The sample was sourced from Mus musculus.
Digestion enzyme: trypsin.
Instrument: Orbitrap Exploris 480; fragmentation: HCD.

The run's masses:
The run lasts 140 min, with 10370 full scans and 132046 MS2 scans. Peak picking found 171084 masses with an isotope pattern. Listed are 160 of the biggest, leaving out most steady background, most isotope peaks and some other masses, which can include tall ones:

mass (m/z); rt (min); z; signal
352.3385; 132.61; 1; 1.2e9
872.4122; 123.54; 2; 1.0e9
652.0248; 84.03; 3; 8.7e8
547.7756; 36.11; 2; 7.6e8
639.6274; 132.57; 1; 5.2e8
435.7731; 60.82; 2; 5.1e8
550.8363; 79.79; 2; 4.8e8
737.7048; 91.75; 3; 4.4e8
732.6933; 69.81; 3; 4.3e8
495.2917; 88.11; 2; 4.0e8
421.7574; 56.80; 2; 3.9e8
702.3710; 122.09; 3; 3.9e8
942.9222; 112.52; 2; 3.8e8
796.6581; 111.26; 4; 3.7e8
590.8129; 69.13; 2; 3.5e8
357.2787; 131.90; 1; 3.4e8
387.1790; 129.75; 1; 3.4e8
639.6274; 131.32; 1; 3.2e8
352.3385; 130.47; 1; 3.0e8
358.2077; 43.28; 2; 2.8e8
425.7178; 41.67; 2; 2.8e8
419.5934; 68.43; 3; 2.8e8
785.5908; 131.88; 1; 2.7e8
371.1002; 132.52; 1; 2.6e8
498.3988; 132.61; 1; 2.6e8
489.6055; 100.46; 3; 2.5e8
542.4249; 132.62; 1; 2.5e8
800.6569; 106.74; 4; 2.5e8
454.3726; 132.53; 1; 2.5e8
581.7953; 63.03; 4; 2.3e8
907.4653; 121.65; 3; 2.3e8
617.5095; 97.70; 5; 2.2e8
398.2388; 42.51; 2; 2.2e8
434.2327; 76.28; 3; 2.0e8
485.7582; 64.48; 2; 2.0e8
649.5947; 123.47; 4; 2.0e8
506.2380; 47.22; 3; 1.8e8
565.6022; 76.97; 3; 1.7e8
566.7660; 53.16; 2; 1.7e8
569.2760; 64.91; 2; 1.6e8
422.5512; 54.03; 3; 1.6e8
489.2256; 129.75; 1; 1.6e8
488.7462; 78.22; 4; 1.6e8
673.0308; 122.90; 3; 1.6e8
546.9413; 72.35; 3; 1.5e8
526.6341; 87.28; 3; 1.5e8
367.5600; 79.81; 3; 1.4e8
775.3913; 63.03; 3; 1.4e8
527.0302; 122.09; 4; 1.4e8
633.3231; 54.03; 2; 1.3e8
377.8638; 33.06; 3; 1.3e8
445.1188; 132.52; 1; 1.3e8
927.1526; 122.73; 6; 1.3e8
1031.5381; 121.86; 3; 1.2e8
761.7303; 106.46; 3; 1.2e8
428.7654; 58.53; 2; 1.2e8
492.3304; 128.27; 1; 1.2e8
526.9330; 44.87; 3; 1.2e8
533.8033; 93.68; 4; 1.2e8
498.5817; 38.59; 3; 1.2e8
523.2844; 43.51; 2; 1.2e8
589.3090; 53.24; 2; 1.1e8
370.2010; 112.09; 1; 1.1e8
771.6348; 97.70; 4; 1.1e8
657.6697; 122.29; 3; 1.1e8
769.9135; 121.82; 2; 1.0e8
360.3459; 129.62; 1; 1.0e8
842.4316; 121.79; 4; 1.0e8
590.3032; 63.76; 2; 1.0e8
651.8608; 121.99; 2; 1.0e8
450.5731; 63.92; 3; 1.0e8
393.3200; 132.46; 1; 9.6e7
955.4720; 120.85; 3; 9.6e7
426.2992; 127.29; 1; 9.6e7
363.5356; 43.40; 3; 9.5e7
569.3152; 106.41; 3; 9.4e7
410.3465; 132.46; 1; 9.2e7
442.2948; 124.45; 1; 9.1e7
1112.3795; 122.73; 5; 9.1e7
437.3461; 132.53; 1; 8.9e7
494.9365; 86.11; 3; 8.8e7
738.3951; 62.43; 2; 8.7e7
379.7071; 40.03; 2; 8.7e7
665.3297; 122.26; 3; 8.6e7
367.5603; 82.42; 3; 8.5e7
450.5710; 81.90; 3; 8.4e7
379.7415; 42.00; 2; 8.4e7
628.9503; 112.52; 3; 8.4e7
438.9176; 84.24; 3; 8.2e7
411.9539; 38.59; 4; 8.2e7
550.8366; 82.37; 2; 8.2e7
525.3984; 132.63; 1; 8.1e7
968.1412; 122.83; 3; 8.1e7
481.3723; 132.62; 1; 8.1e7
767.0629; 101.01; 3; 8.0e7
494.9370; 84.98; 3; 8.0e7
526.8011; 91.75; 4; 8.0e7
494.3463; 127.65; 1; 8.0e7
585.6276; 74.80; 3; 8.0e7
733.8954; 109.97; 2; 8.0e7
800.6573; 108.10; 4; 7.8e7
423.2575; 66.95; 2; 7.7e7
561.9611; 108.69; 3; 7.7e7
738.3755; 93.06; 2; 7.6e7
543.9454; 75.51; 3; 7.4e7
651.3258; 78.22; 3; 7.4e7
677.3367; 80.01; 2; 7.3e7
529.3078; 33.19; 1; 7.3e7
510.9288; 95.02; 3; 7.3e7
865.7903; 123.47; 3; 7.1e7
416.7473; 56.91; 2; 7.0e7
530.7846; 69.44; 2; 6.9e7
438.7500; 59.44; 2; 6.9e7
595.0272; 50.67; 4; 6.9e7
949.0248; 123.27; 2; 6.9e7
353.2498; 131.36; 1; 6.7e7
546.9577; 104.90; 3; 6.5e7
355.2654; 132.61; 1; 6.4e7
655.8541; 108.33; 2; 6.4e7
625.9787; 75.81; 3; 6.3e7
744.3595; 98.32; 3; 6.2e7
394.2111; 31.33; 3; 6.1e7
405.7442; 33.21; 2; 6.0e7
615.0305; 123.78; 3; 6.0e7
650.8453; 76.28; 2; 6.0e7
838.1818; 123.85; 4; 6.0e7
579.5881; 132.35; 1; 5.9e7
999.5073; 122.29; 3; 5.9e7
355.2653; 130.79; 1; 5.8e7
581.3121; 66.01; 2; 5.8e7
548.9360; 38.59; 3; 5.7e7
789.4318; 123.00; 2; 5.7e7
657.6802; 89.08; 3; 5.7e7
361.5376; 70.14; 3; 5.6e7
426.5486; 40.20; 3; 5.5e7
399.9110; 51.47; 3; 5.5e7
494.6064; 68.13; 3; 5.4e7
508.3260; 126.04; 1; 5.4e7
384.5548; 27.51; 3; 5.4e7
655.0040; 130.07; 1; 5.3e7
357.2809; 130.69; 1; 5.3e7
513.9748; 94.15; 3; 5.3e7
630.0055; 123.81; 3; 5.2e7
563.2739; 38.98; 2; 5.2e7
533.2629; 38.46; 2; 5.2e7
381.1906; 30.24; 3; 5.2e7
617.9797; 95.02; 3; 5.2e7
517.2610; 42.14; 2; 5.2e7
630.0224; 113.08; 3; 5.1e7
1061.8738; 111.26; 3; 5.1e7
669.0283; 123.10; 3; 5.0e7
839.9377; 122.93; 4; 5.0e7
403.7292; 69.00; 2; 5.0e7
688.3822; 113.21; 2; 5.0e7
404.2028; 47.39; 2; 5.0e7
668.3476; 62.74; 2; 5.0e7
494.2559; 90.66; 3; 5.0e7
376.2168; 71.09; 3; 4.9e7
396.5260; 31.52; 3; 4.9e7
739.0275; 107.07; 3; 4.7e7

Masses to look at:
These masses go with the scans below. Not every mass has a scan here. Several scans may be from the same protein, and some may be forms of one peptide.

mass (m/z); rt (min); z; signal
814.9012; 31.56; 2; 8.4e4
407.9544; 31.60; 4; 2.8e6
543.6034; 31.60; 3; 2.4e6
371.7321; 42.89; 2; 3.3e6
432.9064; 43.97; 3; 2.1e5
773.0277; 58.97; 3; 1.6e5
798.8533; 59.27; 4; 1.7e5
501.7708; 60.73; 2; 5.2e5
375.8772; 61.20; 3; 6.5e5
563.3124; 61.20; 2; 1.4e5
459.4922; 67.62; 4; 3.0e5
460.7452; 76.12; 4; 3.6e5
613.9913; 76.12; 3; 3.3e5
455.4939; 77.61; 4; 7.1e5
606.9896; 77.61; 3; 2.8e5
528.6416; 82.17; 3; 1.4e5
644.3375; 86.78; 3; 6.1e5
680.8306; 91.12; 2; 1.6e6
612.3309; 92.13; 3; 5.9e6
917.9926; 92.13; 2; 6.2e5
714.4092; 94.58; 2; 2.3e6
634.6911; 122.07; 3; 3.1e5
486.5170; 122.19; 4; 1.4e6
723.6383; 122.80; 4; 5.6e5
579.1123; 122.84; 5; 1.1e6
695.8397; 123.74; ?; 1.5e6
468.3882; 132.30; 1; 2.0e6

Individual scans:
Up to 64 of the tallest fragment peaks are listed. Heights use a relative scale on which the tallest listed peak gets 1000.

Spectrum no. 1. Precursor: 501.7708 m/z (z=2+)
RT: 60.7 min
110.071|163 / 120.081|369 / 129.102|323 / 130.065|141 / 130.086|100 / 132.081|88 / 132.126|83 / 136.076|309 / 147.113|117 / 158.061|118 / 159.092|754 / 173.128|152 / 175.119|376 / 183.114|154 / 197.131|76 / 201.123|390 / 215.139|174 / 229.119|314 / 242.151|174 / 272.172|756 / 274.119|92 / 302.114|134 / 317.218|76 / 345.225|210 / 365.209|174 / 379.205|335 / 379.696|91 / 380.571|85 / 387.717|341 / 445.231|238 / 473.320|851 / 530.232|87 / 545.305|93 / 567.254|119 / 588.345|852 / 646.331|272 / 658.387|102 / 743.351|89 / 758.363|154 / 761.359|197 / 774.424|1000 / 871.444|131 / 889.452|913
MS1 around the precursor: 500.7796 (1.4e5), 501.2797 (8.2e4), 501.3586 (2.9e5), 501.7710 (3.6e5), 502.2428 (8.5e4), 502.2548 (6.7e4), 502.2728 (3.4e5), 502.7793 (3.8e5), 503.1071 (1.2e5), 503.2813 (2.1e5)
Peptide matches:
1) LDWDGIRK (very high)
Protein: Lysophosphatidylcholine acyltransferase 2 (Lpcat2, Q8BYI6)
Peak identities:
y1-H2O 129.102
y1-NH3 130.086
y1 147.113
immonium W 159.092
a2 201.123
b2 229.119
int. DW-CO 274.119
int. DW 302.114
y6-NH3^2+ 379.205
y6^2+ 387.717
y7^2+ 445.231
y4 473.320
y5 588.345
y6 774.424
y7-H2O 871.444
y7 889.452

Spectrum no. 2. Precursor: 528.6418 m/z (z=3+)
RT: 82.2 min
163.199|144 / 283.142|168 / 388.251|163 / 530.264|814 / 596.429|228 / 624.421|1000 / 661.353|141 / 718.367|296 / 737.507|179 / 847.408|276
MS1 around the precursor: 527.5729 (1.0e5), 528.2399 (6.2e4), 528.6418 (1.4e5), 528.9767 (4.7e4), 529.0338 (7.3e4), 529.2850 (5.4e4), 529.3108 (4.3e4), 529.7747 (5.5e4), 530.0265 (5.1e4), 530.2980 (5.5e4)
Peptide matches:
1) RILGLAIESQDAGIK (high)
Protein: Synaptosomal-associated protein 23 (Snap23, O09044)
Peak identities:
y4 388.251
b6 624.421
y7 718.367
b7 737.507
y8 847.408

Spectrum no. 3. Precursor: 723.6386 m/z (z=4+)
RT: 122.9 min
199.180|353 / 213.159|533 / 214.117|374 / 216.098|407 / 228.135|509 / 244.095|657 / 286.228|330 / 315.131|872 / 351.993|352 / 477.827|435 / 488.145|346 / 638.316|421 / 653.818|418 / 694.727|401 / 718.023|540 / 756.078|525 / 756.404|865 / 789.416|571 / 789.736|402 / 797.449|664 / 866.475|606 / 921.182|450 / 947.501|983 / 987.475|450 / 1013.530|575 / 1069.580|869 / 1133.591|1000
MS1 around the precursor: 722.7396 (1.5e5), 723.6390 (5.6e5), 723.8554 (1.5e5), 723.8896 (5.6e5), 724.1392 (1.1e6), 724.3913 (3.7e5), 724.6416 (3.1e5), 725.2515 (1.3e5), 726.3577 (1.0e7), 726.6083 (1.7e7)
Peptide matches:
1) VLNEAVGALMYHTITLTREDLEKFK (low)
Protein: C-terminal-binding protein 1 (Ctbp1, O88712), if the peptide is right
Peak identities:
b2 213.159
int. AVG 228.135
int. NEA 315.131
y19^3+ 756.078
y13^2+ 797.449
y15^2+ 947.501
y17^2+ 1069.580
y19^2+ 1133.591

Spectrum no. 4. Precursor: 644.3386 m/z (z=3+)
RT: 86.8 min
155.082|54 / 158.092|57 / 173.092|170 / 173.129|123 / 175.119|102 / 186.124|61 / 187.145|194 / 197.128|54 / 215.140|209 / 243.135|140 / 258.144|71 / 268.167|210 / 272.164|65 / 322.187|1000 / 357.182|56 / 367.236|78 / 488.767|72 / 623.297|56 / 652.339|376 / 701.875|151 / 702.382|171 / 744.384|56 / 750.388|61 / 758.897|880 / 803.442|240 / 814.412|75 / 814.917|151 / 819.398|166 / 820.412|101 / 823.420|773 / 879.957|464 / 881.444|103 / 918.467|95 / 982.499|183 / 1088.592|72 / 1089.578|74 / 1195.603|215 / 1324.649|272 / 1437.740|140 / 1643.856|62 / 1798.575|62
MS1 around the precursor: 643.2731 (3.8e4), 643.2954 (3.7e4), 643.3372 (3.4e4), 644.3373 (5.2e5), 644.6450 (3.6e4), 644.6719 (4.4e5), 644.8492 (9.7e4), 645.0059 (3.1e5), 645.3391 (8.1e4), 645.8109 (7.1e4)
Peptide matches:
1) ATLENVTNLRPVGEDFR (very high)
Protein: CXXC motif containing zinc binding protein (Czib, Q8BHG2)
Peak identities:
b2-H2O 155.082
y1-NH3 158.092
b2 173.092
y1 175.119
int. TL-CO 187.145
int. PV 197.128
int. TL 215.140
int. LE 243.135
b3-H2O 268.167
y2 322.187
y11^2+ 652.339
y12^2+ 701.875
y12^2+ 13C 702.382
y13-NH3^2+ 750.388
y13^2+ 758.897
y14-H2O^2+ 814.412
y7 819.398
y14^2+ 823.420
y15^2+ 879.957
y9 1088.592

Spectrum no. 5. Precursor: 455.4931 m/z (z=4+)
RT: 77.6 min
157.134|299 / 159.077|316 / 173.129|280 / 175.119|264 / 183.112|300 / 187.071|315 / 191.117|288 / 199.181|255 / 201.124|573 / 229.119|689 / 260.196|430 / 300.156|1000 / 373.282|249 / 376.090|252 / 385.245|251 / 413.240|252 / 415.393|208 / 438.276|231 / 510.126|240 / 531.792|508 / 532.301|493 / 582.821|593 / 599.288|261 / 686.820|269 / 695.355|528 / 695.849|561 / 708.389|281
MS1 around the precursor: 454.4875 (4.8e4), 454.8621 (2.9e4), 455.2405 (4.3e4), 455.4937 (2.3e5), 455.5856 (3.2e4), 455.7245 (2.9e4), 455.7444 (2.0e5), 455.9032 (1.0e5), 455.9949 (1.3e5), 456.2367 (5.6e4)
Peptide matches:
1) LDALQDTGMNHHLLLK (high)
Protein: Nucleobindin-2 (Nucb2, P81117)
Peak identities:
int. TG 159.077
int. DA 187.071
a2 201.124
b2 229.119
y2 260.196
b3 300.156
y3 373.282
a4 385.245
b4 413.240
y12-NH3^2+ 695.355

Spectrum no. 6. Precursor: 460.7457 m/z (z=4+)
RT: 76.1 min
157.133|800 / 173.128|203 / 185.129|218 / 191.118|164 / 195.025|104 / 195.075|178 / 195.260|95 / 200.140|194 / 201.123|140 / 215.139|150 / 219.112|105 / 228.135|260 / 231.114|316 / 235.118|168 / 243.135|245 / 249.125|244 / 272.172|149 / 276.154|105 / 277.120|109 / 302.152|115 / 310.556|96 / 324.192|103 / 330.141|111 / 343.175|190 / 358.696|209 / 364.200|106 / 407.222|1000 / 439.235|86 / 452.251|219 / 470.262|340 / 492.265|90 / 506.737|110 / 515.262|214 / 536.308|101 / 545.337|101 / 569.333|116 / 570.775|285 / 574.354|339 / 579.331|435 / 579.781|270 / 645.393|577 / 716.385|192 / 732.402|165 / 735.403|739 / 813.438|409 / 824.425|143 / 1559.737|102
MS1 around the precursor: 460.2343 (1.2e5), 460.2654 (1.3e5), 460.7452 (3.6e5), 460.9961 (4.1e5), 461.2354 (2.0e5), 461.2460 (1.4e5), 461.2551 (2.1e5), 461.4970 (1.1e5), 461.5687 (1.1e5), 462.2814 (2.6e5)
Peptide matches:
1) QVIEVLETDPHFREK (very high)
Protein: Nucleobindin-2 (Nucb2, P81117)
Peak identities:
a2 200.140
int. IE-CO 215.139
b2 228.135
int. PH 235.118
int. IE 243.135
y2 276.154
b3-NH3 324.192
y5^2+ 358.696
y6^2+ 407.222
b4-H2O 452.251
b4 470.262
y8^2+ 515.262
b5 569.333
y9-H2O^2+ 570.775
y4 579.331
y9^2+ 579.781
y5 716.385
y6 813.438

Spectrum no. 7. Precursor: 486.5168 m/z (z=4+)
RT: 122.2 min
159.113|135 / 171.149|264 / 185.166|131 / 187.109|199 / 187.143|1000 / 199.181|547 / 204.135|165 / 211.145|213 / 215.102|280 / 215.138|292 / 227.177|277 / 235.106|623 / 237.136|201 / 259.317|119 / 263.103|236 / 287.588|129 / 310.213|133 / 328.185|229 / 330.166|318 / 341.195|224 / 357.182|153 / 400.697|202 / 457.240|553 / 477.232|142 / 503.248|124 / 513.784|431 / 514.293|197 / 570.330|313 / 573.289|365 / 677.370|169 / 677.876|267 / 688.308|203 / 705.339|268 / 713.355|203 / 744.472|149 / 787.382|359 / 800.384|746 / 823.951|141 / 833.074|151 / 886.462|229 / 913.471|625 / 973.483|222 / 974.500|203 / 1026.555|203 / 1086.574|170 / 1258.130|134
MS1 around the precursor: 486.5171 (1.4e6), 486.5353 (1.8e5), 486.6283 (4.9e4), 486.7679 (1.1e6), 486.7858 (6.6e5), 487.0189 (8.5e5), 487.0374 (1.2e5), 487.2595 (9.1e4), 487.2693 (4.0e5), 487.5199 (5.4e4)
Peptide matches:
1) TLDFIDVLLLSKDEHGK (very high)
Protein: Cytochrome P450 4F3 (Cyp4f3, Q99N16)
Peak identities:
y2-NH3 187.109
a2 187.143
int. LL-CO 199.181
y2 204.135
int. DV 215.102
b2 215.138
int. LL 227.177
int. DF-CO 235.106
int. DF 263.103
int. IDV 328.185
b3 330.166
y3 341.195
y6^2+ 357.182
y7^2+ 400.697
y8^2+ 457.240
b4 477.232
y9^2+ 513.784
y10^2+ 570.330
y12^2+ 677.370
y12^2+ 13C 677.876
b6 705.339
y6 713.355
y7 800.384
y8 913.471
y9 1026.555
Probable co-eluting peptide: VVVHPLVLLSVVDHFNR, charge 4, m/z 486.54; its peaks: y4 573.289, b7 744.472, y6 787.382, y8 973.483

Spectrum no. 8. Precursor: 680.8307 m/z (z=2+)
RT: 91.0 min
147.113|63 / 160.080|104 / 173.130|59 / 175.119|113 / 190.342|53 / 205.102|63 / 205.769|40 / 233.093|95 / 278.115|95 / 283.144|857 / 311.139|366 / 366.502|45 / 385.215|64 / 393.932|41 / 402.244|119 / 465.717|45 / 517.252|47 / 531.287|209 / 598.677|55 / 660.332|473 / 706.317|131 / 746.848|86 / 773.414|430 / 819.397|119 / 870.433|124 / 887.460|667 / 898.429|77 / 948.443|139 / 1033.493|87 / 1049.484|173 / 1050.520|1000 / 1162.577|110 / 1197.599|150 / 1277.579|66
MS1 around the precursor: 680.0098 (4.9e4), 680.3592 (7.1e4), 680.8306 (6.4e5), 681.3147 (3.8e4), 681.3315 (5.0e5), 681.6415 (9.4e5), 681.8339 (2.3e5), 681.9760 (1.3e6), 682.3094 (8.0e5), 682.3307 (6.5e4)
Peptide matches:
1) YFYNLEENLR (very high)
Protein: H-2 class II histocompatibility antigen, E-B beta chain (H2-Eb1, P04230) (or a close relative)
Peak identities:
y1 175.119
int. YN 278.115
a2 283.144
b2 311.139
y3-NH3 385.215
y3 402.244
y8-NH3^2+ 517.252
y4 531.287
y5 660.332
y6 773.414
y7-NH3 870.433
y7 887.460
y8-NH3 1033.493
y8 1050.520
y9 1197.599

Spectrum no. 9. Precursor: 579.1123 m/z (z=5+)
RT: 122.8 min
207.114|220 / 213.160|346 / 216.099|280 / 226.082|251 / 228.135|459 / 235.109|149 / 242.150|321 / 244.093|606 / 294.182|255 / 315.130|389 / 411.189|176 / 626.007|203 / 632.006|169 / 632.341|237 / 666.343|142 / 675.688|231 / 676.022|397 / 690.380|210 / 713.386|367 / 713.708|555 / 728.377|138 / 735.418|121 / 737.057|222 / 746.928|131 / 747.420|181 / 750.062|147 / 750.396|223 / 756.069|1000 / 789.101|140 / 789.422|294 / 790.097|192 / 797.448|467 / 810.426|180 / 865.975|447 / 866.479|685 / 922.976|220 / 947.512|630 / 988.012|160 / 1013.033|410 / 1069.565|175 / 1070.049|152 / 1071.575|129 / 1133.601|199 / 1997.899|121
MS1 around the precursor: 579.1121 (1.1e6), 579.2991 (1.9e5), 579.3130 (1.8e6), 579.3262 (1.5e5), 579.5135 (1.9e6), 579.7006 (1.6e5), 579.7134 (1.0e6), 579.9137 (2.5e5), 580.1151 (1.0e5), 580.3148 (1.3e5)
Peptide matches:
1) VLNEAVGALMYHTITLTREDLEKFK (very high)
Protein: C-terminal-binding protein 1 (Ctbp1, O88712)
Peak identities:
b2 213.160
int. NE-CO 216.099
int. NE-H2O 226.082
int. LN 228.135
int. GAL 242.150
int. NE 244.093
y2 294.182
int. NEA 315.130
y15^3+ 632.006
y15^3+ 13C 632.341
b7-NH3 666.343
y16^3+ 675.688
y16^3+ 13C 676.022
y11^2+ 690.380
y17^3+ 713.386
y18^3+ 737.057
y12^2+ 746.928
y19^3+ 756.069
y20^3+ 789.101
y13^2+ 797.448
y14^2+ 865.975
y14^2+ 13C 866.479
y15^2+ 947.512
y16^2+ 1013.033
y17^2+ 1069.565
y19^2+ 1133.601

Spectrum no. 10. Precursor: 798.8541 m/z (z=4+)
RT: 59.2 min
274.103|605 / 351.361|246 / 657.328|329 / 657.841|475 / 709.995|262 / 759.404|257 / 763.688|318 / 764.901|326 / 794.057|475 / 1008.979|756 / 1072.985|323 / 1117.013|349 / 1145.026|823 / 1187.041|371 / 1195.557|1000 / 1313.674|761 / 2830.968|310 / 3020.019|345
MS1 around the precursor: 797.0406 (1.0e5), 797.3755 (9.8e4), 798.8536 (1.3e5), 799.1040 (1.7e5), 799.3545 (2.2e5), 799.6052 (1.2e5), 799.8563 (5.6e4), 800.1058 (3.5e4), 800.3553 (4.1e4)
Peptide matches:
1) SDAEEDGVTGSQDEEDSKPKAEEDEILNR (high)
Protein: Calnexin (Canx, P35564)
Peak identities:
b3 274.103
y11^2+ 657.328
y6 759.404
y20^3+ 763.688
y13^2+ 764.901
y17^2+ 1008.979
y18^2+ 1072.985
y20^2+ 1145.026
y21-NH3^2+ 1187.041
y21^2+ 1195.557
y11 1313.674

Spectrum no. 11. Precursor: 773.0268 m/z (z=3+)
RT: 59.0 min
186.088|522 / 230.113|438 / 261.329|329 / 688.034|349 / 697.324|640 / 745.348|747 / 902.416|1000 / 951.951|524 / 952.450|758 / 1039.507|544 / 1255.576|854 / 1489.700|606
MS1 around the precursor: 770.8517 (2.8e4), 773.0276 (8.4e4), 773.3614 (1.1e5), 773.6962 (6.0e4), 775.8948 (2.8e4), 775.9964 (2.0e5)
Peptide matches:
1) GQTQVAENPHSEYGLTDSVER (high)
Protein: Protein dpy-30 homolog (Dpy30, Q99LT0)
Peak identities:
b2 186.088
int. QT 230.113
b7-NH3 697.324
y13^2+ 745.348
y16^2+ 902.416
y17^2+ 951.951
y17^2+ 13C 952.450
y9 1039.507
y11 1255.576
y13 1489.700

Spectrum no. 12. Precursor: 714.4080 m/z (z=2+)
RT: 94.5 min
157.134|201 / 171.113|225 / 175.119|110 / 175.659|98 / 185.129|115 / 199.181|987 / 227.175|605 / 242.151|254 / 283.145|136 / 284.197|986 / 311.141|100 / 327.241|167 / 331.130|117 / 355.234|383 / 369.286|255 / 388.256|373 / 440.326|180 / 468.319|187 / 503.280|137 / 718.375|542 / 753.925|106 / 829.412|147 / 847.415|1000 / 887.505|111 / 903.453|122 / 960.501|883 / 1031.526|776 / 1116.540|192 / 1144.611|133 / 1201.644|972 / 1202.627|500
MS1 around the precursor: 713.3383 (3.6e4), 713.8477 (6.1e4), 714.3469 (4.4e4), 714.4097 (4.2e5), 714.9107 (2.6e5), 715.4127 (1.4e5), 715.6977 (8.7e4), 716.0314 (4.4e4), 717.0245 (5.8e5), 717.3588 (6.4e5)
Against scan 2, the neutral mass is about 156.10 Da lighter. Shared peaks include scan 2's y4, y7 and y8. Moved by the same mass: scan 2's b6 to 468.319 (b5 here).
Peptide matches:
1) ILGLAIESQDAGIK (very high)
Protein: Synaptosomal-associated protein 23 (Snap23, O09044)
Peak identities:
int. LA-CO 157.134
int. LG 171.113
int. LA 185.129
a2 199.181
b2 227.175
int. GLA 242.151
b3 284.197
int. LGLA 355.234
y4 388.256
a5 440.326
b5 468.319
y5 503.280
y7 718.375
y8-H2O 829.412
y8 847.415
y9 960.501
y10 1031.526
y11 1144.611
y12 1201.644

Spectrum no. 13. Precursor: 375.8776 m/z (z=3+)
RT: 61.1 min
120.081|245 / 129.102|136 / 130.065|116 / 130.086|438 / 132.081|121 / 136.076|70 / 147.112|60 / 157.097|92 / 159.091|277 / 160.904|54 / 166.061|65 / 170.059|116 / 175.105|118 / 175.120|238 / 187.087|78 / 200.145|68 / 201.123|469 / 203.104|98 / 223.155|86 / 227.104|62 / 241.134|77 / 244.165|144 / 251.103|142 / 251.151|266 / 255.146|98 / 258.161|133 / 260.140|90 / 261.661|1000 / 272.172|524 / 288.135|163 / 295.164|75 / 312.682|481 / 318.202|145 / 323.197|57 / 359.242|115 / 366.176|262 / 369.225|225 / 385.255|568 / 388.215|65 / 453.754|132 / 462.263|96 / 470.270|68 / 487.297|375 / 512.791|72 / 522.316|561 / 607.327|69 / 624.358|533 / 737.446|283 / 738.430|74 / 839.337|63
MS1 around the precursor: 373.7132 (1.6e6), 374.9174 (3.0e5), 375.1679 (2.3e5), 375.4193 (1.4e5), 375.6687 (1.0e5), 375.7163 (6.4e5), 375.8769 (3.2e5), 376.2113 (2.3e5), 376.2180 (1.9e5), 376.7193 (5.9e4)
Peptide matches:
1) TTWLHQALR (very high)
Protein: C-terminal-binding protein 1 (Ctbp1, O88712)
Peak identities:
immonium W 159.091
a2 175.105
y1 175.120
b2 203.104
y5^2+ 312.682
y3 359.242
y6^2+ 369.225
y7-NH3^2+ 453.754
y7^2+ 462.263
y4-NH3 470.270
y4 487.297
y8^2+ 512.791
y5-NH3 607.327
y5 624.358
y6 737.446

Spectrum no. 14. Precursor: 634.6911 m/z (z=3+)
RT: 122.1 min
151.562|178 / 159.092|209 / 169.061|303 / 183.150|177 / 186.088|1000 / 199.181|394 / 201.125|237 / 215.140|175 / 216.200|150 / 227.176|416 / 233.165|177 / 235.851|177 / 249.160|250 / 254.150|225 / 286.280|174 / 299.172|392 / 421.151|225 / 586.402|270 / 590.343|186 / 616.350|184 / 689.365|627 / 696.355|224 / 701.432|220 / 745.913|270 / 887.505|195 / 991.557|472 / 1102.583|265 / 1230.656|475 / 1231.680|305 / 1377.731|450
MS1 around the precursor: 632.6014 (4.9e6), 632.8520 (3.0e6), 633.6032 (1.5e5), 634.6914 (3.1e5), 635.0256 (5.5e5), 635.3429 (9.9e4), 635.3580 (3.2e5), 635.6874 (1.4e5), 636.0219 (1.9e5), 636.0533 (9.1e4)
Peptide matches:
1) GQLLIFGATNWDLIGRK (very high)
Protein: Protein RCC2 (Rcc2, Q8BK67)
Peak identities:
immonium W 159.092
b2-NH3 169.061
b2 186.088
int. LL-CO 199.181
int. LL 227.176
b3 299.172
y5 586.402
y12^2+ 689.365
y6 701.432
y13^2+ 745.913
y7 887.505
y9 1102.583
y11 1230.656
y12 1377.731

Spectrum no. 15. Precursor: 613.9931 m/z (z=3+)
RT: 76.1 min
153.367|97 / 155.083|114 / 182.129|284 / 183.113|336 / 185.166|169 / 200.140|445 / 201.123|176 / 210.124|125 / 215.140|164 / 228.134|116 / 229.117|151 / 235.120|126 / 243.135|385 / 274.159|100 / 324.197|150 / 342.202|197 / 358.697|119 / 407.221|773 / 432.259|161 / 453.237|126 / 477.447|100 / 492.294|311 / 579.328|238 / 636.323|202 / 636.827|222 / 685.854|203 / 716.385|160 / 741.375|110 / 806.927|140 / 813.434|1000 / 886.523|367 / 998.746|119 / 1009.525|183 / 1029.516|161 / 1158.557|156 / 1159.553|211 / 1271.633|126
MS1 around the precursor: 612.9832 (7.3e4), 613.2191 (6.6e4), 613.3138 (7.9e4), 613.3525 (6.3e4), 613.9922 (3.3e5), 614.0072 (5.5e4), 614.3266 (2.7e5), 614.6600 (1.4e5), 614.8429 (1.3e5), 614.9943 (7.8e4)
Same neutral mass as scan 6, at another charge and at about the same time. Shared peaks include scan 6's b2, y4, y5, y5^2+, y6 and y6^2+.
Peptide matches:
1) QVIEVLETDPHFREK (very high)
Protein: Nucleobindin-2 (Nucb2, P81117)
Peak identities:
a2 200.140
int. EV-CO 201.123
b2-H2O 210.124
int. IE-CO 215.140
b2 228.134
int. EV 229.117
int. PH 235.120
int. IE 243.135
b3-NH3 324.197
int. VIE 342.202
y5^2+ 358.697
y6^2+ 407.221
y3 432.259
b4-NH3 453.237
y4 579.328
y10^2+ 636.323
y10^2+ 13C 636.827
y11^2+ 685.854
y5 716.385
y12-H2O^2+ 741.375
y13^2+ 806.927
y6 813.434
b9-H2O 1009.525
y8 1029.516
y9 1158.557
y9 13C 1159.553
y10 1271.633

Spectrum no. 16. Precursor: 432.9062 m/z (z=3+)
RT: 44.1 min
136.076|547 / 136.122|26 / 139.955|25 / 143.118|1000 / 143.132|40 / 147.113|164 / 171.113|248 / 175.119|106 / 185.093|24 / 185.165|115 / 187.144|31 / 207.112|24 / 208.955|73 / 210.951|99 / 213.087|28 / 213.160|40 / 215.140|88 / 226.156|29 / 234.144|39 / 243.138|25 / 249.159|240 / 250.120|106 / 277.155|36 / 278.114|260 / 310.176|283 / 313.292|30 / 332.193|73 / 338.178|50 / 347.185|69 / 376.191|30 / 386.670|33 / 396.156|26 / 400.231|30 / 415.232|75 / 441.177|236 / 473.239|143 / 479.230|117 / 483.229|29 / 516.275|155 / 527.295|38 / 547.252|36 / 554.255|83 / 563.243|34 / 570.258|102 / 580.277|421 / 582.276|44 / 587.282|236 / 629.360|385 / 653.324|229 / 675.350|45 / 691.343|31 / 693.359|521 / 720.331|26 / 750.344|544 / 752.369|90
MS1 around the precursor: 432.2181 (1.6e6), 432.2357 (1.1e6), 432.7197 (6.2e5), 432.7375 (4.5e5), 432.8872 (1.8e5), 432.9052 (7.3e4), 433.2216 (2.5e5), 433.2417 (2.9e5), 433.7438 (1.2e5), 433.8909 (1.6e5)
Peptide matches: unidentified

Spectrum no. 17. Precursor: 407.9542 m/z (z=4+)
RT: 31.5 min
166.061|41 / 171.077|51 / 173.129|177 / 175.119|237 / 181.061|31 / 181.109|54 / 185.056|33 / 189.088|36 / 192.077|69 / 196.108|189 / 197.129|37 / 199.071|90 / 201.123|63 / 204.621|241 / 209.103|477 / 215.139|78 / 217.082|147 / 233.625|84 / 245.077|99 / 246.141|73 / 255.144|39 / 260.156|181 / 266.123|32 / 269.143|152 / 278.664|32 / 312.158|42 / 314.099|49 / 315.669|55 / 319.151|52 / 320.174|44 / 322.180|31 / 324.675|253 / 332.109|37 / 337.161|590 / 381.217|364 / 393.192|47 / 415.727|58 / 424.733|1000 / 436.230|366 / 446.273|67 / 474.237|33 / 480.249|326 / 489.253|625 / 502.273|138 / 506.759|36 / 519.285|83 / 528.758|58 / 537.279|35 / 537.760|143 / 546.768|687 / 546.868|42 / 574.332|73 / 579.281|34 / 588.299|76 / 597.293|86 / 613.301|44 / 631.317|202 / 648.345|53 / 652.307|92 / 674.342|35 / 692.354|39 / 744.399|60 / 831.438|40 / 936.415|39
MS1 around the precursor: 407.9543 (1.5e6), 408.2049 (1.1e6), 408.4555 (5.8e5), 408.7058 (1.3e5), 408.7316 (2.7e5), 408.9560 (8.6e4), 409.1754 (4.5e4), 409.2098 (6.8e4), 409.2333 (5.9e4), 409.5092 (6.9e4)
Peptide matches:
1) AHQVTDESLESTRR (very high)
Protein: Synaptosomal-associated protein 23 (Snap23, O09044)
Peak identities:
int. ST-H2O 171.077
int. VT-CO 173.129
y1 175.119
a2 181.109
int. ST 189.088
int. TD-H2O 199.071
int. VT 201.123
b2 209.103
int. TD 217.082
int. DE 245.077
y4^2+ 260.156
int. HQ 266.123
b5^2+ 269.143
int. DES-H2O 314.099
y5-H2O^2+ 315.669
b3-H2O 319.151
y5^2+ 324.675
int. DES 332.109
b3 337.161
y6^2+ 381.217
y7-H2O^2+ 415.727
y7^2+ 424.733
b4 436.230
y12^3+ 474.237
y8-H2O^2+ 480.249
y8^2+ 489.253
y4-NH3 502.273
b5 537.279
y9-H2O^2+ 537.760
y9^2+ 546.768
y10^2+ 597.293
y5-NH3 631.317
y5 648.345
b6 652.307
y6-NH3 744.399
y7-NH3 831.438

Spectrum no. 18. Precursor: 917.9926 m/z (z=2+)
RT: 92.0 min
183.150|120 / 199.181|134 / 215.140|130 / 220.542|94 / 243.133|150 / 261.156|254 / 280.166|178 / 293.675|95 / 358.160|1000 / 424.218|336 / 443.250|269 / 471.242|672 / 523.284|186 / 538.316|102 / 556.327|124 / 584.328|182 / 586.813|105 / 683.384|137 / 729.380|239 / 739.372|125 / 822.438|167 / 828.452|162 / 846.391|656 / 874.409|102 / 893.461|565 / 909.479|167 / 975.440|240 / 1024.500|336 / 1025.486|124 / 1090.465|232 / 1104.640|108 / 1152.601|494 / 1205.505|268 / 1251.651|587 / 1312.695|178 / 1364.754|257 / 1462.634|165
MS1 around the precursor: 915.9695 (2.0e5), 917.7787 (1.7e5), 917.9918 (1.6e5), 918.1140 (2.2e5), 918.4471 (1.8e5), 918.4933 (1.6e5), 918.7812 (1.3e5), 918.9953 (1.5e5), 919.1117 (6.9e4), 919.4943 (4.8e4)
Peptide matches:
1) LEDLIVKDGLTDVYNK (very high)
Protein: Acetyl-CoA acetyltransferase, mitochondrial (Acat1, Q8QZT1)
Peak identities:
a2 215.140
b2 243.133
y2 261.156
b3 358.160
y3 424.218
a4 443.250
b4 471.242
y4 523.284
b5 584.328
b6 683.384
y6 739.372
y8 909.479
y9 1024.500
y10 1152.601
y11 1251.651
b12 1312.695
y12 1364.754

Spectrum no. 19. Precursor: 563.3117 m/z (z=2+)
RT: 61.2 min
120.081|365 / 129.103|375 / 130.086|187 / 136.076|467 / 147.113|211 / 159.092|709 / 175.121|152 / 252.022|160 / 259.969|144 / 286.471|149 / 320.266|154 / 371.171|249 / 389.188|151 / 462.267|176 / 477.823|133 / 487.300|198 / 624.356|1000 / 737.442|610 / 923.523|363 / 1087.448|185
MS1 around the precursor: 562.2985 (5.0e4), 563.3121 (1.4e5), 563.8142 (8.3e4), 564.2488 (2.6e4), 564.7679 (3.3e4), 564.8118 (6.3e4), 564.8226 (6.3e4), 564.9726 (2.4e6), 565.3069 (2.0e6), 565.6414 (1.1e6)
The same neutral mass as scan 13, in a different charge state and at about the same time. Recurring here: scan 13's y1, y4, y5, y6 and y7^2+.
Peptide matches:
1) TTWLHQALR (very high)
Protein: C-terminal-binding protein 1 (Ctbp1, O88712)
Peak identities:
immonium W 159.092
y1 175.121
b3-H2O 371.171
b3 389.188
y7^2+ 462.267
y4 487.300
y5 624.356
y6 737.442
y7 923.523

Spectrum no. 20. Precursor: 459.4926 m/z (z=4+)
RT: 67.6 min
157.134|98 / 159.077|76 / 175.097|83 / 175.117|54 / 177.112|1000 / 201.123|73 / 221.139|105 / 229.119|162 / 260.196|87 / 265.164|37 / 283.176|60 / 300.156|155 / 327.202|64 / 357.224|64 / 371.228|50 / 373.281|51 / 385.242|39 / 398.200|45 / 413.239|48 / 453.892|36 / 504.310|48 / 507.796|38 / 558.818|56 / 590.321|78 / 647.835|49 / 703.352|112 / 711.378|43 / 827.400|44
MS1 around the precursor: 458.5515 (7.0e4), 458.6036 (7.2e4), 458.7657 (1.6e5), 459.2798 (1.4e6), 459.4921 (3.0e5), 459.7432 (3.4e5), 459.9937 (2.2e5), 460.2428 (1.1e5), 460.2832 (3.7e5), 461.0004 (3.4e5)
Relative to scan 5, the neutral mass is about 16.00 Da heavier. Recurring here: scan 5's b2, b3, b4, y2 and y3.
Peptide matches:
1) LDALQDTGM[Oxidation]NHHLLLK (high)
Protein: Nucleobindin-2 (Nucb2, P81117)
Peak identities:
a2 201.123
b2 229.119
y2 260.196
b3 300.156
y3 373.281
b4 413.239
y10^2+ 590.321
y11^2+ 647.835
y12-NH3^2+ 703.352

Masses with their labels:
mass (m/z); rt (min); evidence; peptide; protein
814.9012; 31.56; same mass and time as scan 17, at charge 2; AHQVTDESLESTRR; Snap23
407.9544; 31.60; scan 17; AHQVTDESLESTRR; Snap23
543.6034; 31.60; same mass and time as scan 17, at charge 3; AHQVTDESLESTRR; Snap23
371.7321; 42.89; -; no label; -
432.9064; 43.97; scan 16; no label; -
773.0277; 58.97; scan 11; GQTQVAENPHSEYGLTDSVER; Dpy30
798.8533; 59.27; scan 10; SDAEEDGVTGSQDEEDSKPKAEEDEILNR; Canx
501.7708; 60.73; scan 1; LDWDGIRK; Lpcat2
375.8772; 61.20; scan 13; TTWLHQALR; Ctbp1
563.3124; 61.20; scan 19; TTWLHQALR; Ctbp1
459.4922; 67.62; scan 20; LDALQDTGM[Oxidation]NHHLLLK; Nucb2
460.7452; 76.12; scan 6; QVIEVLETDPHFREK; Nucb2
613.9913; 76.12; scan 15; QVIEVLETDPHFREK; Nucb2
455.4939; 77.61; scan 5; LDALQDTGMNHHLLLK; Nucb2
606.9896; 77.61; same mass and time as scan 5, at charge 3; LDALQDTGMNHHLLLK; Nucb2
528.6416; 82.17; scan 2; RILGLAIESQDAGIK; Snap23
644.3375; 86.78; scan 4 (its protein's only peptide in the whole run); ATLENVTNLRPVGEDFR; Czib (rests on one peptide)
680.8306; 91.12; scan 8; YFYNLEENLR; H2-Eb1 (or a close relative)
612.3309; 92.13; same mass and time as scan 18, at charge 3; LEDLIVKDGLTDVYNK; Acat1
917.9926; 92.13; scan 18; LEDLIVKDGLTDVYNK; Acat1
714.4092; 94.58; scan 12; ILGLAIESQDAGIK; Snap23
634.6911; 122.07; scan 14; GQLLIFGATNWDLIGRK; Rcc2
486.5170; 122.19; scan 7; TLDFIDVLLLSKDEHGK; Cyp4f3
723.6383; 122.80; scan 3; VLNEAVGALMYHTITLTREDLEKFK (uncertain); Ctbp1, if the peptide is right
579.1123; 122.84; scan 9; VLNEAVGALMYHTITLTREDLEKFK; Ctbp1
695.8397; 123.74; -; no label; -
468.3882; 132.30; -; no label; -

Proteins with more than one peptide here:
- Scans 2, 12 and 17: 3 peptides of Synaptosomal-associated protein 23 (Snap23, O09044). These scans cover residues 13-40 of its 210 residues.
- Scans 5, 6, 15 and 20: 2 peptides of Nucleobindin-2 (Nucb2, P81117). These scans cover residues 60-74 and 122-137 of its 420 residues.
- Scans 9, 13 and 19: 2 peptides of C-terminal-binding protein 1 (Ctbp1, O88712). These scans cover residues 66-90 and 143-151 of its 441 residues. Scan 3 may belong here too.